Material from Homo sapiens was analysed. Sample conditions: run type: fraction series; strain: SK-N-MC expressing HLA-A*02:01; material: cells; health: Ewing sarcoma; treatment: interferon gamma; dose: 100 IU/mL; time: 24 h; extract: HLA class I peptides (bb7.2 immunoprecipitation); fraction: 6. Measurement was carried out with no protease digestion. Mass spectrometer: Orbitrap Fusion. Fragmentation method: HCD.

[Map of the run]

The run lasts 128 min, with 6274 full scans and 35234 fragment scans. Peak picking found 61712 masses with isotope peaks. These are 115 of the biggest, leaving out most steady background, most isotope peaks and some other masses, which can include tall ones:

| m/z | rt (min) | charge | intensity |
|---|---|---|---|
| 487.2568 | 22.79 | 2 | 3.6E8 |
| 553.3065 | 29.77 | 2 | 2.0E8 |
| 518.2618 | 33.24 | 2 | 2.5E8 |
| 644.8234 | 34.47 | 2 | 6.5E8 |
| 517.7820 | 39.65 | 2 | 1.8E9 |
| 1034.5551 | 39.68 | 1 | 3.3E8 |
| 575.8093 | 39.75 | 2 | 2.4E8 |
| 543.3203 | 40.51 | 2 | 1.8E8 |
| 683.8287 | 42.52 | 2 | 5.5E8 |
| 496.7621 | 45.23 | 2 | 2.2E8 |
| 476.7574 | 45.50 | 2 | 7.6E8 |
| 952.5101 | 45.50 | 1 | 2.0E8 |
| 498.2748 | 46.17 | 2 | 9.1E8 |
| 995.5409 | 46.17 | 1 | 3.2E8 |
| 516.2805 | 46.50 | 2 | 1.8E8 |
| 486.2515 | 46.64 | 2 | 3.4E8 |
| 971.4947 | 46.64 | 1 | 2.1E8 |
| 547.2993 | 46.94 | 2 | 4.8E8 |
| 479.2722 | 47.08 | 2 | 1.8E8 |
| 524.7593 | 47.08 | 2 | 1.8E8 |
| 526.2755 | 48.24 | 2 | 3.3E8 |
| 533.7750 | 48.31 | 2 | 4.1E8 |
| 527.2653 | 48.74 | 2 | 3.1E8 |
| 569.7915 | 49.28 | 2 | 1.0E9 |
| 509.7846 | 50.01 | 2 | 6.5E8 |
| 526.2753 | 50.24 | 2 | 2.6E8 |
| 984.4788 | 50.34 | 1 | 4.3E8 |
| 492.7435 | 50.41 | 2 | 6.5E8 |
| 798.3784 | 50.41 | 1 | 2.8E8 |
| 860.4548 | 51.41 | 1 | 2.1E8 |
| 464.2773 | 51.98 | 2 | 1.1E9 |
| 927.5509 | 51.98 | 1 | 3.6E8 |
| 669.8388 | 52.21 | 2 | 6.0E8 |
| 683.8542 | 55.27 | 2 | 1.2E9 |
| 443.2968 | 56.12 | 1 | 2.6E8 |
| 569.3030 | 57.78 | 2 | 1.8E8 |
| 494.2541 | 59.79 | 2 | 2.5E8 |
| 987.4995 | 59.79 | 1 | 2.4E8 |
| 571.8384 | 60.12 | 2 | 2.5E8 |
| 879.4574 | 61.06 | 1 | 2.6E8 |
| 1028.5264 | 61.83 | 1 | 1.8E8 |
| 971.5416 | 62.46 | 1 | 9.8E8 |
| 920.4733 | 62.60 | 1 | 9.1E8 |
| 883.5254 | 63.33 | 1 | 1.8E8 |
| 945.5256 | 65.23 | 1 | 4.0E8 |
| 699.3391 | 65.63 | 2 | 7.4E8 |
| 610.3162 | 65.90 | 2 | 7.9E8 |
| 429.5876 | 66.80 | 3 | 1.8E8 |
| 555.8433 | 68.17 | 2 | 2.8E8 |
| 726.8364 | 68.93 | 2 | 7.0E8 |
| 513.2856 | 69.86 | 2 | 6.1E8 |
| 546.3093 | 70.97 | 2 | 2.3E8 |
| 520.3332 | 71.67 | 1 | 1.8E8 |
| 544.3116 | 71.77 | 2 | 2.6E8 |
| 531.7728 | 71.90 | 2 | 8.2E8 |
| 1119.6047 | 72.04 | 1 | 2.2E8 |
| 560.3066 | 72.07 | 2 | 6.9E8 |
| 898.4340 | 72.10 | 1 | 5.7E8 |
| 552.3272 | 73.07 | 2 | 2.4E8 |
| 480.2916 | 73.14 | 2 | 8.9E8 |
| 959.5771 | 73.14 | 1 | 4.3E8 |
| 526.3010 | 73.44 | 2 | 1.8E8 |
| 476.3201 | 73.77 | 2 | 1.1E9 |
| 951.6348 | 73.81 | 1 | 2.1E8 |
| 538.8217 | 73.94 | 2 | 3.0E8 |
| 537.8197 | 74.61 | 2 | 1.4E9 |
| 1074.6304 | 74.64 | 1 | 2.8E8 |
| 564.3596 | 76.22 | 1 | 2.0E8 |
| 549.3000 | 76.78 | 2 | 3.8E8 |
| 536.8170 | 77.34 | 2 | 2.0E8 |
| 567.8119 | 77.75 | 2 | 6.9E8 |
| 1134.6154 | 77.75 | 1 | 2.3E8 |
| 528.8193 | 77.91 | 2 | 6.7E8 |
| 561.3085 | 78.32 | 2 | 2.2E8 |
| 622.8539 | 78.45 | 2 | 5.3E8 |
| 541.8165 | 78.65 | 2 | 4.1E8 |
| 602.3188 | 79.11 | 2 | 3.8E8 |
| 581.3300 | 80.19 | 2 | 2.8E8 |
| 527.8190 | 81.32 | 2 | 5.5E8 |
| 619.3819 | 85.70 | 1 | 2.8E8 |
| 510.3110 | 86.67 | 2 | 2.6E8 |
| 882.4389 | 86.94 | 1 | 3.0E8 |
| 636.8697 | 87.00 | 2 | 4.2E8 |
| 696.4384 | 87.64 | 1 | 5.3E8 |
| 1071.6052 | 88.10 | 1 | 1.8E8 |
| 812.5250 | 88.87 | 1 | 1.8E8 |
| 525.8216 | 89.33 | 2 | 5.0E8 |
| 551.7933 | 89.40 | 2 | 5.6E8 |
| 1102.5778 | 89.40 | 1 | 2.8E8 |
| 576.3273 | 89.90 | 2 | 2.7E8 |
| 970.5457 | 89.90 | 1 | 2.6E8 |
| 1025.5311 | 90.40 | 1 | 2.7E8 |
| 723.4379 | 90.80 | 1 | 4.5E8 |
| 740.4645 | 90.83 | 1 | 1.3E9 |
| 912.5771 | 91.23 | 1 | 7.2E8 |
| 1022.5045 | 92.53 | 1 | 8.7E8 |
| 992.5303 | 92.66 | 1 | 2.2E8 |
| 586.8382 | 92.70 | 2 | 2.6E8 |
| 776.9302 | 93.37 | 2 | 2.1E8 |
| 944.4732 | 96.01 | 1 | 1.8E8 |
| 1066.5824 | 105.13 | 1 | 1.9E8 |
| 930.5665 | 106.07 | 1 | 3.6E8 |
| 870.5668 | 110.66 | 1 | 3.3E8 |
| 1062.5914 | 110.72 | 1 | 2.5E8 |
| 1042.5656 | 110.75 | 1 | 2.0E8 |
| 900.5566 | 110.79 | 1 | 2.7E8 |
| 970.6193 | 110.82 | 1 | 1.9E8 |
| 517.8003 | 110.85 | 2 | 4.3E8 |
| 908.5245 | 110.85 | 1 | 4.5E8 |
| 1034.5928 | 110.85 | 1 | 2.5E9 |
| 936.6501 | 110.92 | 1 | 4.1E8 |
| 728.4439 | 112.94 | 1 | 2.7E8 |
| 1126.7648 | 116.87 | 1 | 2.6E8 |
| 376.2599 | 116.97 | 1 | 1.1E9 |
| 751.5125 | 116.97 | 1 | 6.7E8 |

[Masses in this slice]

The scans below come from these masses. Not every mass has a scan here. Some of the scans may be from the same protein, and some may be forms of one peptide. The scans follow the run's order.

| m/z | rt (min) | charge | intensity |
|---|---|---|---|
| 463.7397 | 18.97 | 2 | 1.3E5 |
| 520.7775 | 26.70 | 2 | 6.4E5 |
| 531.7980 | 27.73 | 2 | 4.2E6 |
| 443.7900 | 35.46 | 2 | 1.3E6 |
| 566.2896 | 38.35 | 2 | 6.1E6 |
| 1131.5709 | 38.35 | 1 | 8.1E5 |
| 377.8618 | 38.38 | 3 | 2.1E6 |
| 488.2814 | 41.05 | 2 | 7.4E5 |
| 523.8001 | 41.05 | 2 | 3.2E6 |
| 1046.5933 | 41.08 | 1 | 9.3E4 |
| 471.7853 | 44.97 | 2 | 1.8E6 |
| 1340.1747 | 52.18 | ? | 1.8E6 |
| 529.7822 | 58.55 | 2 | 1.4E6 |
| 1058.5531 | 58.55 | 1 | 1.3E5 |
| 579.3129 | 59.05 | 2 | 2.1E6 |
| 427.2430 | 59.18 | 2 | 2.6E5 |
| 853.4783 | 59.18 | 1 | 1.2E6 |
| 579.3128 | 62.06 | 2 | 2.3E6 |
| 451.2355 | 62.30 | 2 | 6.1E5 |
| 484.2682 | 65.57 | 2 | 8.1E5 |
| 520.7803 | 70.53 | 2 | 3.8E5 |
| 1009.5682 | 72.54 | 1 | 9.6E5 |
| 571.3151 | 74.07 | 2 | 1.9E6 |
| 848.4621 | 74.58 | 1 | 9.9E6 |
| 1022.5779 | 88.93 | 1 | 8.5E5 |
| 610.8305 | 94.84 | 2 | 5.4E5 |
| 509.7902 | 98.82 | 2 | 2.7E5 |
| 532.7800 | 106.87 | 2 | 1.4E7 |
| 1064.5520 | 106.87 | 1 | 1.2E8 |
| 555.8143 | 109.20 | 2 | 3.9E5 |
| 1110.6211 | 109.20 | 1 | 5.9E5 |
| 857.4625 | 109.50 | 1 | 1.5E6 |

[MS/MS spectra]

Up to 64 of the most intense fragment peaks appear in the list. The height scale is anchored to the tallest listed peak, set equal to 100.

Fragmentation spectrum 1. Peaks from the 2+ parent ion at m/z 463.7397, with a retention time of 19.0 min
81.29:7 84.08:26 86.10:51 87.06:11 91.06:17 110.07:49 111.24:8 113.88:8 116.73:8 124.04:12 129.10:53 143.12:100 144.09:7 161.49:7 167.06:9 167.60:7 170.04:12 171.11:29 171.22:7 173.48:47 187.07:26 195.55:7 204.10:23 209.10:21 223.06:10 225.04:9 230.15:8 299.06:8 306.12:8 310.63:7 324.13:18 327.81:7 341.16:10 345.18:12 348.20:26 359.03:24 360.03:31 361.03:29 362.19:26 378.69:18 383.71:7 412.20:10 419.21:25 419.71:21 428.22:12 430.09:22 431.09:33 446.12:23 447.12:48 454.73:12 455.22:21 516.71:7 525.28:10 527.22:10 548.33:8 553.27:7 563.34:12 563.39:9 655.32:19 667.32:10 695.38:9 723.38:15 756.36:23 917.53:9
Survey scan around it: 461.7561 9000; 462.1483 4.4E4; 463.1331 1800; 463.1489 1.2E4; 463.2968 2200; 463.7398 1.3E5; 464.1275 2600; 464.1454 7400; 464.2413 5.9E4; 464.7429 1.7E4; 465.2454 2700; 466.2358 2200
Sequence: GLTKDAHNA - almost certain
Assigned peaks:
  143.12 a2
  86.10 imm(L/I)
  110.07 imm(H)
  171.11 b2
  84.08 imm(K-NH3)
  187.07 y2-NH3
  362.19 b7^2
  419.21 b8^2
  204.10 y2
  756.36 y7
  209.10 internal AH
  455.22 prec-NH3^2
  655.32 y6
  324.13 y3-NH3
  378.69 y7^2
  723.38 b7
  454.73 prec-H2O^2
  345.18 internal TKD
  87.06 imm(N)
  527.22 y5
  412.20 y4
  341.16 y3
  695.38 a7
  230.15 internal TK

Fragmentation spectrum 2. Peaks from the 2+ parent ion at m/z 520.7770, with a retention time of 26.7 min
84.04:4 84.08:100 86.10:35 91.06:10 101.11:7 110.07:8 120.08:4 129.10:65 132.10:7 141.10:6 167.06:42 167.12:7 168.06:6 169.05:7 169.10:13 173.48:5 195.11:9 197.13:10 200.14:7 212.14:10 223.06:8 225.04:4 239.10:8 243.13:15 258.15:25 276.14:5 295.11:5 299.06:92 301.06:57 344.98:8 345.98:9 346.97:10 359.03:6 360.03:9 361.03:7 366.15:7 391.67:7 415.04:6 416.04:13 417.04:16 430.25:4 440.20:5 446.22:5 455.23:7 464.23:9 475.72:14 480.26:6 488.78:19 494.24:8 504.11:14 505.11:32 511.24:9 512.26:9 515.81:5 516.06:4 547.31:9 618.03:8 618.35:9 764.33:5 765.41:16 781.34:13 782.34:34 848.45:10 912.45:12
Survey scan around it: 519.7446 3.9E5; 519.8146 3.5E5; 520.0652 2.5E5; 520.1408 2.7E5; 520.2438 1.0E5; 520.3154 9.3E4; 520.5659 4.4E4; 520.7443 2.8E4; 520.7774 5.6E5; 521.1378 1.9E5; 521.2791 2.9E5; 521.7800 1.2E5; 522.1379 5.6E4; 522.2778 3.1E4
Sequence: KM[Oxidation]FAKGTEI - almost certain
Assigned peaks:
  84.08 imm(K-NH3)
  86.10 imm(L/I)
  488.78 prec-CH4SO^2
  765.41 y7
  243.13 y2-H2O
  912.45 y8
  848.45 y8-CH4SO
  212.14 b2-CH4SO
  618.35 y6
  512.26 prec-NH3^2
  547.31 y5
  494.24 b4
  455.23 b8^2
  132.10 y1
  101.11 a1
  276.14 b2
  446.22 b8-H2O^2
  430.25 b4-CH4SO
  120.08 imm(F)
  84.04 imm(E-H2O)

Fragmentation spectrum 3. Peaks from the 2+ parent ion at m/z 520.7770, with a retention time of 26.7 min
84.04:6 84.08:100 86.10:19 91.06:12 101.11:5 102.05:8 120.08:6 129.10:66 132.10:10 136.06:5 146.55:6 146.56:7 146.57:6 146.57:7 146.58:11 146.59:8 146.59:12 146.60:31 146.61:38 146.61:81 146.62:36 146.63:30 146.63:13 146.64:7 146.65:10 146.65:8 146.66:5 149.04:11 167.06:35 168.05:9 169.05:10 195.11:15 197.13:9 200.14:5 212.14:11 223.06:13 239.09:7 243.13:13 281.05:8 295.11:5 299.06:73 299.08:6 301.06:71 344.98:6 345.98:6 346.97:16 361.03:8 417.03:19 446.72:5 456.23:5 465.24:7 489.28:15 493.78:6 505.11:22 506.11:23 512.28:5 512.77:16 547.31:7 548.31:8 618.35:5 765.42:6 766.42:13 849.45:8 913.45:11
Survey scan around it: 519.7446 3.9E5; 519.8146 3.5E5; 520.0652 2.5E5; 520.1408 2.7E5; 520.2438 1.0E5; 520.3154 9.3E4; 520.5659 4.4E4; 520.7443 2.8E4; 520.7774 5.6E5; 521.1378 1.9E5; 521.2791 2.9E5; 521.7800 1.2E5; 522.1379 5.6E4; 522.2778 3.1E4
Same precursor as scan 2 and at about the same time. The peaks in common include scan 2's y1, y5, y6 and y7.
Sequence: KM[Oxidation]FAKGTEI - highly likely
Assigned peaks:
  84.08 imm(K-NH3)
  86.10 imm(L/I)
  243.13 y2-H2O
  212.14 b2-CH4SO
  132.10 y1
  102.05 imm(E)
  547.31 y5
  84.04 imm(E-H2O)
  120.08 imm(F)
  765.42 y7
  618.35 y6
  101.11 a1

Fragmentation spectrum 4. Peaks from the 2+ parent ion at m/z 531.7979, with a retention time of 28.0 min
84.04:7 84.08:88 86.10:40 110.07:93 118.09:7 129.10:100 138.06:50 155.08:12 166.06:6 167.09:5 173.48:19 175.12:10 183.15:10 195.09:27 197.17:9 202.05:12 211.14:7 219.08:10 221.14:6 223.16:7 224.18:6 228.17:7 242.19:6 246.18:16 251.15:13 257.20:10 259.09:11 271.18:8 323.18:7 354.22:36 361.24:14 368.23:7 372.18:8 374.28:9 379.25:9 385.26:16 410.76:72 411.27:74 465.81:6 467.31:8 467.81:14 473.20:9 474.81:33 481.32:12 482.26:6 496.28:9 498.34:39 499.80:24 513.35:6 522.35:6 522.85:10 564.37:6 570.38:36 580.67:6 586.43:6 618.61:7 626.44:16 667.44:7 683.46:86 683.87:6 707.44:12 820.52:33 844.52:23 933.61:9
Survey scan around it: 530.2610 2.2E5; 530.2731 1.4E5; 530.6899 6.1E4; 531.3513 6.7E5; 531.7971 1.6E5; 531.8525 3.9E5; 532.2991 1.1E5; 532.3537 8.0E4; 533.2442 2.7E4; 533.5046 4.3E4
Sequence: AM[Oxidation]EELVKKV - highly likely
Assigned peaks:
  84.08 imm(K-NH3)
  86.10 imm(L/I)
  499.80 prec-CH4SO^2
  844.52 y7
  246.18 y2
  155.08 b2-CH4SO
  219.08 b2
  374.28 y3
  496.28 y8^2
  84.04 imm(E-H2O)
  118.09 y1
  228.17 y2-H2O
  586.43 y5
Likely also present: KLHGKPIRI (2+), giving b2 242.19, b3 379.25, y4 498.34, b5 564.37, y5 626.44, y6 683.46, y7 820.52, y8 933.61

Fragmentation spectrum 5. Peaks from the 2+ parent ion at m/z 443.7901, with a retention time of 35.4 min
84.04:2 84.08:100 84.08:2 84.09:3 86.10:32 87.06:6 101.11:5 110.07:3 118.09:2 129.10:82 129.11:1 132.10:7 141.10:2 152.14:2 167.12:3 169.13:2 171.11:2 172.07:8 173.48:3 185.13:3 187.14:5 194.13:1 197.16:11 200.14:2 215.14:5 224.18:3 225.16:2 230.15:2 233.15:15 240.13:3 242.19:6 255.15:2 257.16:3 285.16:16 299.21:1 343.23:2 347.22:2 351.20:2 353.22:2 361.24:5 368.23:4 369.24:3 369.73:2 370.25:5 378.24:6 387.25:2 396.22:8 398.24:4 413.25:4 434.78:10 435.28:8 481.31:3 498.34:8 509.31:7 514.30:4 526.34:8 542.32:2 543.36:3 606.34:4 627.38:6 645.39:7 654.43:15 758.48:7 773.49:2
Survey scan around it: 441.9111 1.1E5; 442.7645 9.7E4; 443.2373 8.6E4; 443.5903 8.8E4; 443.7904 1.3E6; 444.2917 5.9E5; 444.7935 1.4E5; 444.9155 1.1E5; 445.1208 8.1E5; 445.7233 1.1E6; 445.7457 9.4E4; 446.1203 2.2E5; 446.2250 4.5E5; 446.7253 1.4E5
Sequence: KLGNIKTL - almost certain
Assigned peaks:
  84.08 imm(K-NH3)
  86.10 imm(L/I)
  285.16 internal LGN
  233.15 y2
  654.43 b6
  434.78 prec-H2O^2
  396.22 b4-NH3
  526.34 b5
  435.28 prec-NH3^2
  498.34 a5
  509.31 b5-NH3
  645.39 y6
  758.48 y7
  132.10 y1
  87.06 imm(N)
  242.19 b2
  627.38 y6-H2O
  378.24 b7^2
  361.24 y3
  215.14 y2-H2O
  101.11 a1
  413.25 b4
  398.24 internal LGNI
  224.18 b2-H2O
  369.24 b7-H2O^2
  343.23 y3-H2O
  369.73 b7-NH3^2
  225.16 b2-NH3
  299.21 b3

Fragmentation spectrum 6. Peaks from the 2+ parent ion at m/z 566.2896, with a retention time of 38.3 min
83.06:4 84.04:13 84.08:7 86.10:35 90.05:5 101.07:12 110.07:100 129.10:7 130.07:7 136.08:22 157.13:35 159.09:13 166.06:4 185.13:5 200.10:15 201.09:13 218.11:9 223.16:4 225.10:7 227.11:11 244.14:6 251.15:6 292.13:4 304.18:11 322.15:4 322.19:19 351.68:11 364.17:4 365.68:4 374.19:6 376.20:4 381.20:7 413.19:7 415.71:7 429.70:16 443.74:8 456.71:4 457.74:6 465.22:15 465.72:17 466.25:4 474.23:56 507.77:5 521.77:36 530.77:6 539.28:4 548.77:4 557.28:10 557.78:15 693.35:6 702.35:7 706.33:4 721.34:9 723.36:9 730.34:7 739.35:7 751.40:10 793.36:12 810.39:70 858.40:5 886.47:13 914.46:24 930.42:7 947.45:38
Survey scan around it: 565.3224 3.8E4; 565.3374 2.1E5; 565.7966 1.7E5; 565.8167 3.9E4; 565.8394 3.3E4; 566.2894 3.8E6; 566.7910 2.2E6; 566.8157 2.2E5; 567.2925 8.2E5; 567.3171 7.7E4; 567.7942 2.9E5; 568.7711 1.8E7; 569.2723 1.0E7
Sequence: ALHSRWYQA - almost certain
Assigned peaks:
  110.07 imm(H)
  810.39 y6
  474.23 y7^2
  947.45 y7
  521.77 b8^2
  86.10 imm(L/I)
  157.13 a2
  914.46 b7
  136.08 imm(Y)
  322.19 b3
  465.72 y7-NH3^2
  200.10 y2-H2O
  557.78 prec-NH3^2
  465.22 y7-H2O^2
  201.09 y2-NH3
  84.04 imm(Q-NH3)
  159.09 imm(W)
  886.47 a7
  793.36 y6-NH3
  101.07 imm(Q)
  304.18 b3-H2O
  751.40 b6
  557.28 prec-H2O^2
  218.11 y2
  723.36 y5
  930.42 y7-NH3
  381.20 internal HSR
  225.10 internal HS
  530.77 y8^2
  251.15 internal LH
  457.74 b7^2
  244.14 internal SR
  185.13 b2
  90.05 y1
  292.13 internal YQ
  376.20 b6^2
  223.16 internal LH-CO
  706.33 y5-NH3

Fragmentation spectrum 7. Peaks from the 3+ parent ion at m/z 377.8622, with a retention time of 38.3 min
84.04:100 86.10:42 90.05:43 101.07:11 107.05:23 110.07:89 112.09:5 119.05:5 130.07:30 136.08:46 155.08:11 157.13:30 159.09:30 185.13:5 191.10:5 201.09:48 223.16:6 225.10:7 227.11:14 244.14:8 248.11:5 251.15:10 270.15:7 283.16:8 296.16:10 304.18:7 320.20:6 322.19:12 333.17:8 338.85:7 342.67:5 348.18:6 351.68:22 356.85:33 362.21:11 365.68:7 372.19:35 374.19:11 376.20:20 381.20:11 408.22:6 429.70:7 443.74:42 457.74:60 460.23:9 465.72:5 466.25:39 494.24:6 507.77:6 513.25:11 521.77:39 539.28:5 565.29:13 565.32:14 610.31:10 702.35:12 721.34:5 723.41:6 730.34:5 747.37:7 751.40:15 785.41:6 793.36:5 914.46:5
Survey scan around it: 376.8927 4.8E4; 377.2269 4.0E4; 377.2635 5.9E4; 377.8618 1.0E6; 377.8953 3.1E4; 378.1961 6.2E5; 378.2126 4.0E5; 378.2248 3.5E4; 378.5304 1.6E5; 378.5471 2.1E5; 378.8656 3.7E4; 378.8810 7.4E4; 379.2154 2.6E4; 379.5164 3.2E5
Same neutral mass as scan 6, in a different charge state and at about the same time. Shared peaks include that scan's b2, b3, b6, b6^2, b7, b7^2, b8^2 and y1.
Sequence: ALHSRWYQA - almost certain
Assigned peaks:
  84.04 imm(Q-NH3)
  110.07 imm(H)
  457.74 b7^2
  201.09 y2-NH3
  136.08 imm(Y)
  90.05 y1
  86.10 imm(L/I)
  521.77 b8^2
  372.19 prec-NH3^3
  159.09 imm(W)
  157.13 a2
  376.20 b6^2
  751.40 b6
  565.32 b5
  322.19 b3
  101.07 imm(Q)
  381.20 internal HSR
  513.25 b8-NH3^2
  251.15 internal LH
  283.16 b5^2
  244.14 internal SR
  304.18 b3-H2O
  225.10 internal HS
  723.41 a6
  223.16 internal LH-CO
  465.72 y7-NH3^2
  112.09 imm(R-NH3)
  185.13 b2
  914.46 b7
  793.36 y6-NH3

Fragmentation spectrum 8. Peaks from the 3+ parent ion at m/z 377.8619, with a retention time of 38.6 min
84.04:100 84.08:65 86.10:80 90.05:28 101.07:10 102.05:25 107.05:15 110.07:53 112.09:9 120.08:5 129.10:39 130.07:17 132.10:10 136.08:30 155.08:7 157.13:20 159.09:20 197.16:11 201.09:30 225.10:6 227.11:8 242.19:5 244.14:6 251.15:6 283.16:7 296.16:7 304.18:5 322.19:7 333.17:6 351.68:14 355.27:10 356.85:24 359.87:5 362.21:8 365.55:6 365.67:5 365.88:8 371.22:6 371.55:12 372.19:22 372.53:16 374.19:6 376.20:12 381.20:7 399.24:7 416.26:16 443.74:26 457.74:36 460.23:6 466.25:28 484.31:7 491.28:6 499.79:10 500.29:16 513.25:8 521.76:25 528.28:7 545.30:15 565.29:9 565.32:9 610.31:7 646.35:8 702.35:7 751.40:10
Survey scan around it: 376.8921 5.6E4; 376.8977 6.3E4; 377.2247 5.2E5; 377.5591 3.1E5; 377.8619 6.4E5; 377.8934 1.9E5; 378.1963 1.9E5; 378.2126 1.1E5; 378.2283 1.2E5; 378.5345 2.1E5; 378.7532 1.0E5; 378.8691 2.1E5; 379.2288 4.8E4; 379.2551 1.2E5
Same neutral mass as scan 6, at another charge and at about the same time. Recurring here: that scan's b3, b6, b6^2, b7^2, b8^2 and y1.
Sequence: ALHSRWYQA - almost certain
Assigned peaks:
  84.04 imm(Q-NH3)
  86.10 imm(L/I)
  110.07 imm(H)
  457.74 b7^2
  201.09 y2-NH3
  136.08 imm(Y)
  90.05 y1
  521.76 b8^2
  372.19 prec-NH3^3
  159.09 imm(W)
  157.13 a2
  376.20 b6^2
  101.07 imm(Q)
  751.40 b6
  565.32 b5
  112.09 imm(R-NH3)
  513.25 b8-NH3^2
  283.16 b5^2
  322.19 b3
  381.20 internal HSR
  304.18 b3-H2O
Likely also present: KLLETERQL (3+), giving y1 132.10, b2 242.19, b3 355.27, y3 416.26, b4 484.31, y4 545.30, y5 646.35

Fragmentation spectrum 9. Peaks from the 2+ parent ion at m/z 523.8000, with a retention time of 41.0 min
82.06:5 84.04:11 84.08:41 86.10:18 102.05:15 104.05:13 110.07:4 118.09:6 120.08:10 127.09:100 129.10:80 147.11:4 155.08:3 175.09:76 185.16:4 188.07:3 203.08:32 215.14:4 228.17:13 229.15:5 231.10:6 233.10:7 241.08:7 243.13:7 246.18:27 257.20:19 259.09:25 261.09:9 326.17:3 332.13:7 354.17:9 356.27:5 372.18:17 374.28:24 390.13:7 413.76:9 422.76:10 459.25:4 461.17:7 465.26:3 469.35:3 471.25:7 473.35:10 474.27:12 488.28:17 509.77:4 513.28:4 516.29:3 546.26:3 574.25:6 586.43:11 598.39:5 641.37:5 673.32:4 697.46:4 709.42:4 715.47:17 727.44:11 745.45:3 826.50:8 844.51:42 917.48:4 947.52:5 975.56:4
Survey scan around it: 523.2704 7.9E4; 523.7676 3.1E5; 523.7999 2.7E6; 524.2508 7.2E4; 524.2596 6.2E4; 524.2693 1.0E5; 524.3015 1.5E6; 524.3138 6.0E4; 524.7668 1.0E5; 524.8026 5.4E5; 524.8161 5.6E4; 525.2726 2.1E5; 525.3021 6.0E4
Relative to scan 4, this peptide measures about 16.00 Da lighter. Recurring here: that scan's y1, y2, y3, y5 and y7. Moved by the same mass, divided by the ion's charge: that scan's b2 to 203.08, y8^2 to 488.28.
Sequence: AMEELVKKV - almost certain
Assigned peaks:
  175.09 a2
  844.51 y7
  84.08 imm(K-NH3)
  203.08 b2
  246.18 y2
  259.09 internal EE
  374.28 y3
  257.20 internal KK
  86.10 imm(L/I)
  372.18 internal EEL
  488.28 y8^2
  715.47 y6
  102.05 imm(E)
  228.17 y2-H2O
  104.05 imm(M)
  84.04 imm(E-H2O)
  586.43 y5
  422.76 y7^2
  473.35 y4
  354.17 internal EEL-H2O
  413.76 y7-H2O^2
  261.09 internal ME
  826.50 y7-H2O
  332.13 b3
  241.08 internal EE-H2O
  390.13 internal MEE
  243.13 internal EL
  233.10 internal ME-CO
  461.17 b4
  471.25 internal EELV
  231.10 internal EE-CO
  118.09 y1
  574.25 b5
  356.27 y3-H2O
  229.15 y2-NH3
  673.32 b6
  215.14 internal EL-CO
  697.46 y6-H2O
  975.56 y8
  469.35 internal LVKK
  465.26 b8^2
  546.26 a5

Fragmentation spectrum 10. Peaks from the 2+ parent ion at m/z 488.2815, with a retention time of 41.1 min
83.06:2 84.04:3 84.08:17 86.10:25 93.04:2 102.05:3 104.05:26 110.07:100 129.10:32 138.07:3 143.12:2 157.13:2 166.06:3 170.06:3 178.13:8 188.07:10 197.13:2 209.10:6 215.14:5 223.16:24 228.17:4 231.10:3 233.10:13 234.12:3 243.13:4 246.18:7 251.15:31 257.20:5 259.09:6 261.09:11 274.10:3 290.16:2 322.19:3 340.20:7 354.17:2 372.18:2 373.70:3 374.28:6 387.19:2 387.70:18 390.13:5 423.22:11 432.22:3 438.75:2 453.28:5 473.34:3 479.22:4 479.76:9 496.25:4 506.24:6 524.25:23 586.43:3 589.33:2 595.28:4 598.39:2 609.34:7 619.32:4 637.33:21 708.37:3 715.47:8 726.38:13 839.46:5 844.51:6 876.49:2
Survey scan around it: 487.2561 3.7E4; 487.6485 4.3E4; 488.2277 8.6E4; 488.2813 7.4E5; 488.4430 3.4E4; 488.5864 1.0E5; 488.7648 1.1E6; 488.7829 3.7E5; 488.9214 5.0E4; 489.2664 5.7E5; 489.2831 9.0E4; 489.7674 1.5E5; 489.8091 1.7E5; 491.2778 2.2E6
Against scan 9, this peptide measures about 71.04 Da lighter. Shared peaks include that scan's y2, y3, y4, y5, y6 and y7. Shifted by that mass: scan 9's b3 to 261.09 (b2 here), b4 to 390.13 (b3 here).
Sequence: MEELVKKV - almost certain
Assigned peaks:
  104.05 imm(M)
  86.10 imm(L/I)
  84.08 imm(K-NH3)
  233.10 a2
  261.09 b2
  715.47 y6
  246.18 y2
  374.28 y3
  844.51 y7
  390.13 b3
  228.17 y2-H2O
  84.04 imm(E-H2O)
  102.05 imm(E)
  586.43 y5
  473.34 y4
  354.17 internal EEL-H2O
  372.18 internal EEL
Likely also present: HLTGDIHAI (2+), giving b2 251.15, y3 340.20, y4 453.28, b5 524.25, b6 637.33, y7 726.38, y8 839.46

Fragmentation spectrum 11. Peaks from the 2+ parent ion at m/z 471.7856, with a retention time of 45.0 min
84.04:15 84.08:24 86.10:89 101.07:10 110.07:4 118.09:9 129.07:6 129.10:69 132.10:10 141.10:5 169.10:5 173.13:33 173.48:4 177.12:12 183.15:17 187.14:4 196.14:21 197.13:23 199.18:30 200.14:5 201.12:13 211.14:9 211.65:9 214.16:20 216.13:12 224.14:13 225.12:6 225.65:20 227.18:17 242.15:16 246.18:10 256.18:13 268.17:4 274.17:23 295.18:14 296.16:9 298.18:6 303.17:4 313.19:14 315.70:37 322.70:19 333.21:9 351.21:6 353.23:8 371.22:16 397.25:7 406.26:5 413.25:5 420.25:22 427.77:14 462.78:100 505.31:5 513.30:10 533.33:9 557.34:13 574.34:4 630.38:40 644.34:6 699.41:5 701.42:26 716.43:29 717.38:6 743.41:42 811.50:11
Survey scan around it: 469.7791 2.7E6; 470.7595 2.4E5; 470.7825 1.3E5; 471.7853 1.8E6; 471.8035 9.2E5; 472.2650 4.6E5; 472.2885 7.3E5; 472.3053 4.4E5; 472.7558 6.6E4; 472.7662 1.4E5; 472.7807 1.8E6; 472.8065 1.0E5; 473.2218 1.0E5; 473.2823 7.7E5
Sequence: QLAPLSSKV - almost certain
Assigned peaks:
  462.78 prec-H2O^2
  86.10 imm(L/I)
  630.38 y6
  315.70 y6^2
  173.13 internal LS-CO
  701.42 y7
  84.08 imm(K-NH3)
  420.25 y4
  214.16 a2
  183.15 internal PL-CO
  242.15 b2
  84.04 imm(Q-NH3)
  295.18 b3-H2O
  313.19 b3
  224.14 b2-H2O
  201.12 internal LS
  216.13 internal SK
  246.18 y2
  513.30 internal PLSSK
  101.07 a1
  296.16 b3-NH3
  118.09 y1
  533.33 y5
  211.14 internal PL
  333.21 y3
  351.21 y7^2
  298.18 internal PLS
  225.12 b2-NH3
  169.10 internal AP
  141.10 internal AP-CO
  413.25 b8^2
  505.31 b5-H2O
  303.17 internal SSK

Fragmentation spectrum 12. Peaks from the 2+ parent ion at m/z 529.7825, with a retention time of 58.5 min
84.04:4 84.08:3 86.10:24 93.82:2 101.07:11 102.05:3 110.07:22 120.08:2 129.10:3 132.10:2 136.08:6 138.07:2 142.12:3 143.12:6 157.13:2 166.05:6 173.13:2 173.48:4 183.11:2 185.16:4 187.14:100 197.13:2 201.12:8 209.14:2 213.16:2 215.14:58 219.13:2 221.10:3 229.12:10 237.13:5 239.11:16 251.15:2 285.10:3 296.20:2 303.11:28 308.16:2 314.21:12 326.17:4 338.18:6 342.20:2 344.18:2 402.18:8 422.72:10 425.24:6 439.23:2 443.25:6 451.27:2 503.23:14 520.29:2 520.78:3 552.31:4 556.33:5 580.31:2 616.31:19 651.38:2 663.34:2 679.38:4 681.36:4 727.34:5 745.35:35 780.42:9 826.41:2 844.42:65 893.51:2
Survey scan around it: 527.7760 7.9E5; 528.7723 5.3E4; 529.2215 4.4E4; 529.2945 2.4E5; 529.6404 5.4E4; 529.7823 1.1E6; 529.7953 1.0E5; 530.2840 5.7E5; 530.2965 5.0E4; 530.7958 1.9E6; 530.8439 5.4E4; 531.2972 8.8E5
Sequence: TLVELTVHM[Oxidation] - almost certain
Assigned peaks:
  187.14 a2
  844.42 y7
  215.14 b2
  745.35 y6
  303.11 y2
  86.10 imm(L/I)
  110.07 imm(H)
  616.31 y5
  239.11 y2-CH4SO
  503.23 y4
  314.21 b3
  422.72 y7^2
  229.12 internal VE
  780.42 y7-CH4SO
  201.12 internal TV
  402.18 y3
  338.18 y3-CH4SO
  443.25 b4
  166.05 y1
  425.24 b4-H2O
  727.34 y6-H2O
  237.13 internal VH
  556.33 b5
  681.36 y6-CH4SO
  84.04 imm(E-H2O)
  185.16 internal LV-CO
  552.31 y5-CH4SO
  326.17 internal ELT-H2O
  285.10 y2-H2O
  520.78 prec-H2O^2
  102.05 imm(E)
  197.13 b2-H2O
  342.20 internal LVE
  183.11 internal TV-H2O
  893.51 b8
  451.27 internal LTVH
  213.16 internal LV
  296.20 b3-H2O
  173.13 internal TV-CO
  209.14 internal VH-CO
  439.23 y4-CH4SO
  826.41 y7-H2O
  344.18 internal ELT

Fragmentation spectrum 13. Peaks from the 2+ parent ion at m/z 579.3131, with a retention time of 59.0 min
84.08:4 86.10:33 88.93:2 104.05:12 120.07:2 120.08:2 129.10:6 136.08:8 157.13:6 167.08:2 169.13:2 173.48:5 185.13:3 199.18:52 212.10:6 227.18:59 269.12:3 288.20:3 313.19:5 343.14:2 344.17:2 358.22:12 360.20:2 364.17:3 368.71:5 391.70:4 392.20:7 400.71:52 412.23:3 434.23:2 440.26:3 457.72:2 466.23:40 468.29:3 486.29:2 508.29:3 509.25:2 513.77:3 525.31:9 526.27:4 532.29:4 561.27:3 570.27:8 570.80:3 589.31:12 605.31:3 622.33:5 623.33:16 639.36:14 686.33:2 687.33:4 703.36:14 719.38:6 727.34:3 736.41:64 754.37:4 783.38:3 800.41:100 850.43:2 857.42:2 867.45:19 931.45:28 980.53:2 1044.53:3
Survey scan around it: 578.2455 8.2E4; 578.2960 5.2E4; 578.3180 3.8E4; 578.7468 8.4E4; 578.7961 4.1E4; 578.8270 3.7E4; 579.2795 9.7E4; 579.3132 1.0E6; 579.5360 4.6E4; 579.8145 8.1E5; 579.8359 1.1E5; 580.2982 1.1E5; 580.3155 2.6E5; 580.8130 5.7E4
Sequence: LLMPNGPM[Oxidation]RI - almost certain
Assigned peaks:
  800.41 y7
  736.41 y7-CH4SO
  227.18 b2
  199.18 a2
  400.71 y7^2
  466.23 y8^2
  86.10 imm(L/I)
  931.45 y8
  867.45 y8-CH4SO
  639.36 y6-CH4SO
  703.36 y6
  104.05 imm(M)
  358.22 b3
  589.31 y5
  525.31 y5-CH4SO
  392.20 y7-NH3^2
  212.10 internal PN
  368.71 y7-CH4SO^2
  532.29 y4
  783.38 y7-NH3
  570.80 prec-NH3^2
  269.12 internal PNG
  468.29 y4-CH4SO
  288.20 y2
  1044.53 y9
  513.77 b9^2
  980.53 y9-CH4SO
  457.72 y8-NH3^2
  434.23 y8-CH4SO^2
  686.33 y6-NH3
  343.14 internal MPN

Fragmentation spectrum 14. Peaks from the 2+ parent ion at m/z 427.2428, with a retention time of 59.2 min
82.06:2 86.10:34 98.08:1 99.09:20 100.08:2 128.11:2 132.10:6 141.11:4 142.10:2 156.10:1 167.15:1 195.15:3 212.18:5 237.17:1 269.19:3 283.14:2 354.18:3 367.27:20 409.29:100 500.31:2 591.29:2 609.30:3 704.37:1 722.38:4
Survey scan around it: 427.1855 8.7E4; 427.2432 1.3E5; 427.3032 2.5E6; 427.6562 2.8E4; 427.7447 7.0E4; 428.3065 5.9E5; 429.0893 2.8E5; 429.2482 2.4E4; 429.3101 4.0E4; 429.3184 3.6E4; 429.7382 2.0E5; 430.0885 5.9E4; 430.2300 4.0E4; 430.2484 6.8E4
Sequence: APGQPGTIL - highly likely
Assigned peaks:
  86.10 imm(L/I)
  132.10 y1
  722.38 b8
  354.18 b4
  609.30 b7
  283.14 internal PGQ
  500.31 y5
  591.29 b7-H2O
  704.37 b8-H2O

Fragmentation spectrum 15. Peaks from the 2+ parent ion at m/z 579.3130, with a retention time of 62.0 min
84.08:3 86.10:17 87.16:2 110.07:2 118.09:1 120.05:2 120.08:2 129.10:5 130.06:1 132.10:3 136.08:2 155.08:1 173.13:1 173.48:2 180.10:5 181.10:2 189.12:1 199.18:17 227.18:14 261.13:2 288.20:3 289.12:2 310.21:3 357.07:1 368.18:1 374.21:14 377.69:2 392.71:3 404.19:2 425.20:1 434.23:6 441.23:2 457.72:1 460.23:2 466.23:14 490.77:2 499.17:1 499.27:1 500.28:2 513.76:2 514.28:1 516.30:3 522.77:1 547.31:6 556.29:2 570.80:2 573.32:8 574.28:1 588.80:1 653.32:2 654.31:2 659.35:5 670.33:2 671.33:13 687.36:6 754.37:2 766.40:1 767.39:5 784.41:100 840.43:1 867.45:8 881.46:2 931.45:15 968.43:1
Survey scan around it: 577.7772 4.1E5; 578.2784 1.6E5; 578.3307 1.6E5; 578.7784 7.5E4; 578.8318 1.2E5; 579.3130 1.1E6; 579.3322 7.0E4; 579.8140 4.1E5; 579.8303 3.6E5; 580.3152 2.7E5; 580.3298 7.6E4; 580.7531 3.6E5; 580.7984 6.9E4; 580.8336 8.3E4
Same precursor as scan 13, but 3 min later. A modification may sit on another residue here, which would move the fragments between the two sites. Recurring here: that scan's b2, b9^2, y2, y8 and y8^2.
Sequence: LLM[Oxidation]PNGPMRI - almost certain
Assigned peaks:
  784.41 y7
  86.10 imm(L/I)
  199.18 a2
  931.45 y8
  466.23 y8^2
  227.18 b2
  374.21 b3
  573.32 y5
  867.45 y8-CH4SO
  687.36 y6
  547.31 prec-CH4SO^2
  434.23 y8-CH4SO^2
  767.39 y7-NH3
  516.30 y4
  310.21 b3-CH4SO
  392.71 y7^2
  288.20 y2
  132.10 y1
  570.80 prec-NH3^2
  653.32 internal PNGPMR
  670.33 y6-NH3
  513.76 b9^2
  261.13 internal LM[Oxidation]
  490.77 y9-CH4SO^2
  556.29 y5-NH3
  499.27 y4-NH3
  522.77 y9^2
  457.72 y8-NH3^2
  155.08 internal GP

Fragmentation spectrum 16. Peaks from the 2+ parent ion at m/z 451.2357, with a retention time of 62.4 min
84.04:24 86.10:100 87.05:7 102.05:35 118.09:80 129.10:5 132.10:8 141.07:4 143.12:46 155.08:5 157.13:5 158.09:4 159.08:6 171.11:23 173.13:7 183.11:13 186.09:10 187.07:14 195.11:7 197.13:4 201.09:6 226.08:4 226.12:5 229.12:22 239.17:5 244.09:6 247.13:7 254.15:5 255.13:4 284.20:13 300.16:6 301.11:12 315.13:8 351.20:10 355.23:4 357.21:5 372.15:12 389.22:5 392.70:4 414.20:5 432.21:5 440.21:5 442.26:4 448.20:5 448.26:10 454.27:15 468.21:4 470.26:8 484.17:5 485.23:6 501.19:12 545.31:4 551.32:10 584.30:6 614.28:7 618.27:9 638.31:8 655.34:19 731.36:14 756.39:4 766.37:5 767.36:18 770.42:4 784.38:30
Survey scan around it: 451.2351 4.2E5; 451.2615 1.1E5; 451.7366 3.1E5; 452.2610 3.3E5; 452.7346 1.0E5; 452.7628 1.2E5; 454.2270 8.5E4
Sequence: VALGEGQEV - more likely than not
Assigned peaks:
  86.10 imm(L/I)
  118.09 y1
  143.12 a2
  102.05 imm(E)
  784.38 b8
  84.04 imm(E-H2O)
  171.11 b2
  229.12 y2-H2O
  655.34 b7
  767.36 b8-NH3
  731.36 y7
  187.07 internal GE
  284.20 b3
  372.15 internal GEGQ
  186.09 internal GQ
  618.27 y6
  315.13 internal EGQ
  638.31 b7-NH3
  470.26 b5
  247.13 y2
  244.09 internal GEG
  159.08 internal GE-CO
  300.16 internal LGE
  766.37 b8-H2O
  432.21 y4
  414.20 y4-H2O
  226.08 internal GEG-H2O
  158.09 internal GQ-CO
  442.26 a5
  756.39 a8

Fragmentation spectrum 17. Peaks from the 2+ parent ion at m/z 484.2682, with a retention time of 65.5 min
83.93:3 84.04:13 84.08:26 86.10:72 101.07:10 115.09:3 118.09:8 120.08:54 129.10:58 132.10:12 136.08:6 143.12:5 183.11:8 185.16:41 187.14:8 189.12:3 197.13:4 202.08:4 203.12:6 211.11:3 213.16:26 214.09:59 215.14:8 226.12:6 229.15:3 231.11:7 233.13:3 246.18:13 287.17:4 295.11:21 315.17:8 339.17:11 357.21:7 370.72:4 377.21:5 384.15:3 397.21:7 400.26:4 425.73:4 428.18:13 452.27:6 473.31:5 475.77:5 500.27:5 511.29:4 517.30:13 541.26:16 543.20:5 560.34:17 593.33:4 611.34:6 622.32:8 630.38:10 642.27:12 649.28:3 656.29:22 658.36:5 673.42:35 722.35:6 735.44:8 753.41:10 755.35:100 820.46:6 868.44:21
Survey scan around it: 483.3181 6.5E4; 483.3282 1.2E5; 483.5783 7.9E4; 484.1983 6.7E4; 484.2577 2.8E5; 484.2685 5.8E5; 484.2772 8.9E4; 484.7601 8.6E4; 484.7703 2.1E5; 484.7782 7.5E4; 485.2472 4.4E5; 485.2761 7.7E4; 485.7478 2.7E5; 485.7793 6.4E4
Sequence: FM[Oxidation]LSGGLKV - almost certain
Assigned peaks:
  86.10 imm(L/I)
  120.08 imm(F)
  673.42 y7
  84.08 imm(K-NH3)
  295.11 b2
  560.34 y6
  246.18 y2
  118.09 y1
  315.17 internal LSGG
  231.11 b2-CH4SO
  820.46 y8
  722.35 b7
  452.27 prec-CH4SO^2
  658.36 b7-CH4SO
  473.31 y5
  425.73 b8^2
  202.08 internal SGG
  229.15 y2-NH3

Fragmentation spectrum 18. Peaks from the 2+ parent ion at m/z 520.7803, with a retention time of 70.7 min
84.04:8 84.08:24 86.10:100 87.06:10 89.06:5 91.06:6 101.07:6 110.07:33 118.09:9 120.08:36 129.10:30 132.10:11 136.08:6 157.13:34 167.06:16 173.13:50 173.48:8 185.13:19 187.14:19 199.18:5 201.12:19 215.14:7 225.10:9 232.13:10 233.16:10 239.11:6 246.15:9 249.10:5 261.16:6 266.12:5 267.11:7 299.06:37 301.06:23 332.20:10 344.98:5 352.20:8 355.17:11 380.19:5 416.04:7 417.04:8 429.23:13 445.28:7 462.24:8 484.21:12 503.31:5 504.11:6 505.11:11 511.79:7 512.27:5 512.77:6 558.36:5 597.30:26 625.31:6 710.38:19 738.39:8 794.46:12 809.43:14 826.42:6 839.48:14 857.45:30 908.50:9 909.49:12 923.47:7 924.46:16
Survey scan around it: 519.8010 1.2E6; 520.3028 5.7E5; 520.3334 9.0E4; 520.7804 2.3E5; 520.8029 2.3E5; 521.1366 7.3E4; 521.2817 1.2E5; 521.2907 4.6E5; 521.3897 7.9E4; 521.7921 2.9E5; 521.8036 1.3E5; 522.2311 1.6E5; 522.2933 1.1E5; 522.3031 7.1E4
Sequence: TISHWLANV - almost certain
Assigned peaks:
  86.10 imm(L/I)
  110.07 imm(H)
  187.14 a2
  809.43 b7
  87.06 imm(N)
  232.13 y2
  118.09 y1
  462.24 b8^2
  738.39 b6
  215.14 b2
  923.47 b8
  826.42 y7
  625.31 b5
  512.77 prec-NH3^2 iso1
  512.27 prec-NH3^2
Likely also present: ALFLLEHQA (2+), giving b2 185.13, b3 332.20, y3 355.17, b4 445.28, y4 484.21, b5 558.36, y5 597.30, y6 710.38, y7 857.45

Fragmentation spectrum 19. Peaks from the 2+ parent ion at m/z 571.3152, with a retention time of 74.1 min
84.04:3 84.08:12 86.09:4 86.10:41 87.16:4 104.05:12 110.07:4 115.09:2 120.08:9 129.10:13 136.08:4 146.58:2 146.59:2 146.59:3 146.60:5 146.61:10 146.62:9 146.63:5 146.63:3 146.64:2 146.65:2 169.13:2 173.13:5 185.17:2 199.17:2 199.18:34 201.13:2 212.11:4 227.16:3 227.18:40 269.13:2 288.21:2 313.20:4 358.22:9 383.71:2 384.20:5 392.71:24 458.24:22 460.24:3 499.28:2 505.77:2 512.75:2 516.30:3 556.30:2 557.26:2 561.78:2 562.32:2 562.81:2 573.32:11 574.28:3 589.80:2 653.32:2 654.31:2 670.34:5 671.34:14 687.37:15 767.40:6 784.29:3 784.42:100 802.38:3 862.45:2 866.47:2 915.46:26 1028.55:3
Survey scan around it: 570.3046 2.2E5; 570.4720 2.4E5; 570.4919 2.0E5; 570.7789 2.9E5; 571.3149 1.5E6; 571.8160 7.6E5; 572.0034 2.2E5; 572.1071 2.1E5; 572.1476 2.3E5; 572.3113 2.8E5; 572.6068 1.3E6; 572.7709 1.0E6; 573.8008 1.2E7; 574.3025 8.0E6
Against scan 15, the neutral mass is about 16.00 Da lighter. Recurring here: that scan's b2, y2, y4, y5, y6, y7 and y7^2. Moved by the same mass, divided by the ion's charge: scan 15's b3 to 358.22, b9^2 to 505.77, y8 to 915.46, y8^2 to 458.24.
Sequence: LLMPNGPMRI - almost certain
Assigned peaks:
  784.42 y7
  86.10 imm(L/I)
  227.18 b2
  199.18 a2
  915.46 y8
  392.71 y7^2
  458.24 y8^2
  687.37 y6
  104.05 imm(M)
  573.32 y5
  358.22 b3
  767.40 y7-NH3
  384.20 y7-NH3^2
  670.34 y6-NH3
  212.11 internal PN
  516.30 y4
  1028.55 y9
  269.13 internal PNG
  562.81 prec-NH3^2
  556.30 y5-NH3
  499.28 y4-NH3
  653.32 internal PNGPMR
  505.77 b9^2
  288.21 y2
  562.32 prec-H2O^2

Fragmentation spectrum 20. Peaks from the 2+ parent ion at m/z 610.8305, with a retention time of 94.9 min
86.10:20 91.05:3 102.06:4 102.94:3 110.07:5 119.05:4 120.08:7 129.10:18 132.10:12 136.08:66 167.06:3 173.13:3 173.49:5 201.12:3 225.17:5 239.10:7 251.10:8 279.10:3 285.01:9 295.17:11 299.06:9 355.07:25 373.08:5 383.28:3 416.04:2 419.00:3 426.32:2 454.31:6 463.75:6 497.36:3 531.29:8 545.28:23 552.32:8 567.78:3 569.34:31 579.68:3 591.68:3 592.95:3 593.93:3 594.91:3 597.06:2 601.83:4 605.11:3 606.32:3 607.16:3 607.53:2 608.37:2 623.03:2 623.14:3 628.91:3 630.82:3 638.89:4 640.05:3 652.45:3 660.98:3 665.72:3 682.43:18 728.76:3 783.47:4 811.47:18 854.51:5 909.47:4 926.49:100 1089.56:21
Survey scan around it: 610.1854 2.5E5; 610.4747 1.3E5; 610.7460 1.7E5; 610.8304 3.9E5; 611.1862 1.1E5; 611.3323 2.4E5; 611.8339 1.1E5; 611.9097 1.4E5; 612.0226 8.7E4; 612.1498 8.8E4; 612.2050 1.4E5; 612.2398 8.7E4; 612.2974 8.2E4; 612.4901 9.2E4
Sequence: RILADLEDYL - almost certain
Assigned peaks:
  926.49 b8
  136.08 imm(Y)
  569.34 b5
  545.28 b9^2
  1089.56 b9
  86.10 imm(L/I)
  682.43 b6
  811.47 b7
  132.10 y1
  295.17 y2
  552.32 b5-NH3
  251.10 internal DY-CO
  454.31 b4
  463.75 b8^2
  783.47 a7
  601.83 prec-H2O^2
  102.06 imm(E)
  909.47 b8-NH3
  279.10 internal DY
  383.28 b3
  426.32 a4

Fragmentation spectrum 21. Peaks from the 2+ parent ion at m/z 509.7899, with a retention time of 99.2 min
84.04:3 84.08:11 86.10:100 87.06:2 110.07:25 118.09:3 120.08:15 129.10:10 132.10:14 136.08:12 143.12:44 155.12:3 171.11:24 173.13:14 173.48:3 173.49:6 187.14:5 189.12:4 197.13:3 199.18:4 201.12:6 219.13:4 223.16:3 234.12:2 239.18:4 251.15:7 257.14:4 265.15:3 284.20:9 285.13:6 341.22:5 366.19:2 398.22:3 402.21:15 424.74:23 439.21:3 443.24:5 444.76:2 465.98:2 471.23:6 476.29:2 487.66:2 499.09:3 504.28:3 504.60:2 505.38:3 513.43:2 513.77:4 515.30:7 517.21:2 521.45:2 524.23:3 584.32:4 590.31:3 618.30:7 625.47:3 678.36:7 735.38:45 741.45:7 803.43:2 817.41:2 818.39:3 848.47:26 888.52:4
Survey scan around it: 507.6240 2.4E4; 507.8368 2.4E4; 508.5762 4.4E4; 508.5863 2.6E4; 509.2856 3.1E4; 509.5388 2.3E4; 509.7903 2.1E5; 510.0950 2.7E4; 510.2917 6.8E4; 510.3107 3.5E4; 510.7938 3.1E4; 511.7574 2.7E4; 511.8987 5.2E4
Sequence: GLLGYLHFV - almost certain
Assigned peaks:
  86.10 imm(L/I)
  735.38 y6
  143.12 a2
  848.47 y7
  110.07 imm(H)
  171.11 b2
  424.74 y7^2
  120.08 imm(F)
  402.21 y3
  136.08 imm(Y)
  284.20 b3
  678.36 y5
  515.30 y4
  251.15 internal LH
  285.13 internal HF
  471.23 internal GYLH
  341.22 b4
  257.14 internal HF-CO
  398.22 internal LHF
  504.28 b5
  265.15 y2
  223.16 internal LH-CO
  118.09 y1
  476.29 a5

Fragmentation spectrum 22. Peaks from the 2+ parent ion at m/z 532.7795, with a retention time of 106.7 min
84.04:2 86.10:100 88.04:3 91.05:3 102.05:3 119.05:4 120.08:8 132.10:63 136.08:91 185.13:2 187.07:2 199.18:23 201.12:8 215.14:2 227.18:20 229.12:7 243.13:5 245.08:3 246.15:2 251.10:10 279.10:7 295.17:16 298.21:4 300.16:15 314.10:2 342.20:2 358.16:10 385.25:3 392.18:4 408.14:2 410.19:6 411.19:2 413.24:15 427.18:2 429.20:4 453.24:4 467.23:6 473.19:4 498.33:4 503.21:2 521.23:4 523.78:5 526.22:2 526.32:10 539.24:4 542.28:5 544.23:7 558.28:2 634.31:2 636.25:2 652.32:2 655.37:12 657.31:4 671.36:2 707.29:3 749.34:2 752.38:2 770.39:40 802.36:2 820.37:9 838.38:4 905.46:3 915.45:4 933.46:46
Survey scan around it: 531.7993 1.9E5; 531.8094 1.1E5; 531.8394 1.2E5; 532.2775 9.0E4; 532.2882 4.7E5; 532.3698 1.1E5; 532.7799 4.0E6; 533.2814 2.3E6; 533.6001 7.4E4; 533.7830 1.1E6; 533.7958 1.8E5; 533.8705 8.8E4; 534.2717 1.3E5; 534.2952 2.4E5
Relative to scan 20, the neutral mass is about 156.10 Da lighter. The peaks in common include scan 20's y1 and y2. Moved by the same mass: scan 20's b3 to 227.18 (b2 here), b4 to 298.21 (b3 here), b5 to 413.24 (b4 here), b6 to 526.32 (b5 here), b7 to 655.37 (b6 here).
Sequence: ILADLEDYL - almost certain
Assigned peaks:
  86.10 imm(L/I)
  136.08 imm(Y)
  132.10 y1
  933.46 b8
  770.39 b7
  199.18 a2
  227.18 b2
  295.17 y2
  300.16 internal LAD
  413.24 b4
  655.37 b6
  251.10 internal DY-CO
  526.32 b5
  358.16 internal DLE
  820.37 y7-H2O
  201.12 internal DL-CO
  229.12 internal DL
  279.10 internal DY
  410.19 y3
  523.78 prec-H2O^2
  243.13 internal LE
  539.24 y4
  298.21 b3
  498.33 a5
  392.18 y3-H2O
  915.45 b8-H2O
  473.19 internal DLED
  521.23 y4-H2O
  838.38 y7
  429.20 internal ADLE
  245.08 internal ED
  385.25 a4
  905.46 a8
  102.05 imm(E)
  88.04 imm(D)
  752.38 b7-H2O
  408.14 internal EDY
  84.04 imm(E-H2O)
  749.34 y6-H2O
  185.13 internal LA
  634.31 y5-H2O
  215.14 internal LE-CO
  652.32 y5
  187.07 internal AD

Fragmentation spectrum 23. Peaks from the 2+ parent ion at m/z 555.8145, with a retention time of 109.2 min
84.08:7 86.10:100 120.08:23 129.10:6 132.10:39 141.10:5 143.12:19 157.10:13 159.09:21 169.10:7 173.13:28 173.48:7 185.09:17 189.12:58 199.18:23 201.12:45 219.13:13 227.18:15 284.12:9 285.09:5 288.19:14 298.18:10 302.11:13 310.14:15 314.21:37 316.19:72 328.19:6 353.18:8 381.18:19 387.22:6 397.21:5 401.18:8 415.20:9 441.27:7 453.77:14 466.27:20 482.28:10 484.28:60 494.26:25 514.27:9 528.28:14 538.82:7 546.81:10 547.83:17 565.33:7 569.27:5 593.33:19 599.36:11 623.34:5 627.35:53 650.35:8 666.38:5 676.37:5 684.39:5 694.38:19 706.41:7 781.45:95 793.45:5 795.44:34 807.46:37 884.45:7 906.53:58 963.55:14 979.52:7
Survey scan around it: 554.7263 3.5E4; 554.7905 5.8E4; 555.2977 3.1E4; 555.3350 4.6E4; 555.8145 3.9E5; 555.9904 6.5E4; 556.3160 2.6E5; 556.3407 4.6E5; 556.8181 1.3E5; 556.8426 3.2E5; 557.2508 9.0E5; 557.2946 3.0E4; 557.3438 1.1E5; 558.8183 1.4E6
Sequence: LLWDVPAPSL - almost certain
Assigned peaks:
  86.10 imm(L/I)
  316.19 y3
  484.28 y5
  627.35 b5
  201.12 y2-H2O
  132.10 y1
  795.44 b7
  199.18 a2
  159.09 imm(W)
  466.27 y5-H2O
  185.09 internal PS
  227.18 b2
  528.28 b4
  157.10 internal PS-CO
  219.13 y2
  302.11 internal WD
  599.36 a5
  546.81 prec-H2O^2
  298.18 y3-H2O
  415.20 internal LWD
  514.27 internal LWDV
  401.18 internal WDV
  353.18 internal PAPS
  169.10 internal PA
  884.45 y8
  565.33 y6-H2O
  979.52 b9
  387.22 y4
  141.10 internal PA-CO

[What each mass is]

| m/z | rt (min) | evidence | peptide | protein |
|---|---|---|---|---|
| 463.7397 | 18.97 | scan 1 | GLTKDAHNA | EIF3CL (or a close relative) |
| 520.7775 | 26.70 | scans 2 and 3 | KM[Oxidation]FAKGTEI | EIF3CL (or a close relative) |
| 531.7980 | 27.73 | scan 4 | AM[Oxidation]EELVKKV | TSHZ3 |
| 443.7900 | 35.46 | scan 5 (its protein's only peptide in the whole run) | KLGNIKTL | NISCH (rests on one peptide) |
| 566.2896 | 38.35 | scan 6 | ALHSRWYQA | EIF3CL (or a close relative) |
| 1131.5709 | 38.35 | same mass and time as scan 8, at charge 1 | ALHSRWYQA | EIF3CL (or a close relative) |
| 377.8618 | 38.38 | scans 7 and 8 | ALHSRWYQA | EIF3CL (or a close relative) |
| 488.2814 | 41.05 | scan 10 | MEELVKKV | TSHZ3 |
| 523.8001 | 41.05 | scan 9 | AMEELVKKV | TSHZ3 |
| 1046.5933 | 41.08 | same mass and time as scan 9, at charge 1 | AMEELVKKV | TSHZ3 |
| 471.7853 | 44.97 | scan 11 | QLAPLSSKV | HCFC1 |
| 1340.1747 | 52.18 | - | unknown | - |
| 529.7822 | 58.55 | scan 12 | TLVELTVHM[Oxidation] | TSHZ3 (or a close relative) |
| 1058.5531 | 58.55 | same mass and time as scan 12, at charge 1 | TLVELTVHM[Oxidation] | TSHZ3 (or a close relative) |
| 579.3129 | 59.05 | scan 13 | LLMPNGPM[Oxidation]RI | PA2G4 |
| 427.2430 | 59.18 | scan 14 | APGQPGTIL | HCFC1 |
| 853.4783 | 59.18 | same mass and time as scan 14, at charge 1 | APGQPGTIL | HCFC1 |
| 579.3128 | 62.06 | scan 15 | LLM[Oxidation]PNGPMRI | PA2G4 |
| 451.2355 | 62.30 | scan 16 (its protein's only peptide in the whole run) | VALGEGQEV (uncertain) | PLA2G4F, if the peptide is right (rests on one peptide) |
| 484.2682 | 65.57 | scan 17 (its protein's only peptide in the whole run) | FM[Oxidation]LSGGLKV | CEP41 (rests on one peptide) |
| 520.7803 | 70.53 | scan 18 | TISHWLANV | TSHZ3 (or a close relative) |
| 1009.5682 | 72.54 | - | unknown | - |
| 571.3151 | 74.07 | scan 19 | LLMPNGPMRI | PA2G4 |
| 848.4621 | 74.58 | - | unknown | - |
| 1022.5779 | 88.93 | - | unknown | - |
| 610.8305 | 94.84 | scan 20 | RILADLEDYL | EIF3CL (or a close relative) |
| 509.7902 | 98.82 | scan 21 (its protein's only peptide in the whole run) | GLLGYLHFV | PIGH (rests on one peptide) |
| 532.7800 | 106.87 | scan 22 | ILADLEDYL | EIF3CL (or a close relative) |
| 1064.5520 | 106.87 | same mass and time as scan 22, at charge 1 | ILADLEDYL | EIF3CL (or a close relative) |
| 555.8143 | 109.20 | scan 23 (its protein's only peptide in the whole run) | LLWDVPAPSL | ATF6B (rests on one peptide) |
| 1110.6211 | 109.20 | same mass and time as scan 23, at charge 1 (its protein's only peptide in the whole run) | LLWDVPAPSL | ATF6B (rests on one peptide) |
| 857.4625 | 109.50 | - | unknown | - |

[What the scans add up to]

- Scans 1, 2, 3, 6, 7, 8, 20 and 22: 5 peptides of Eukaryotic translation initiation factor 3 subunit C-like protein (EIF3CL, B5ME19). These scans cover residues 108-117, 317-325, 578-586 and 625-633 of its 914 residues. Each could also come from a close relative.
- Scans 4, 9, 10, 12 and 18: 4 peptides of Teashirt homolog 3 (TSHZ3, Q63HK5). These scans cover residues 225-233, 609-617 and 945-953 of its 1081 residues. 2 of the peptides could also come from a close relative.
- Scans 11 and 14: 2 peptides of Host cell factor 1 (HCFC1, P51610). These scans cover residues 838-846 and 1210-1218 of its 2035 residues.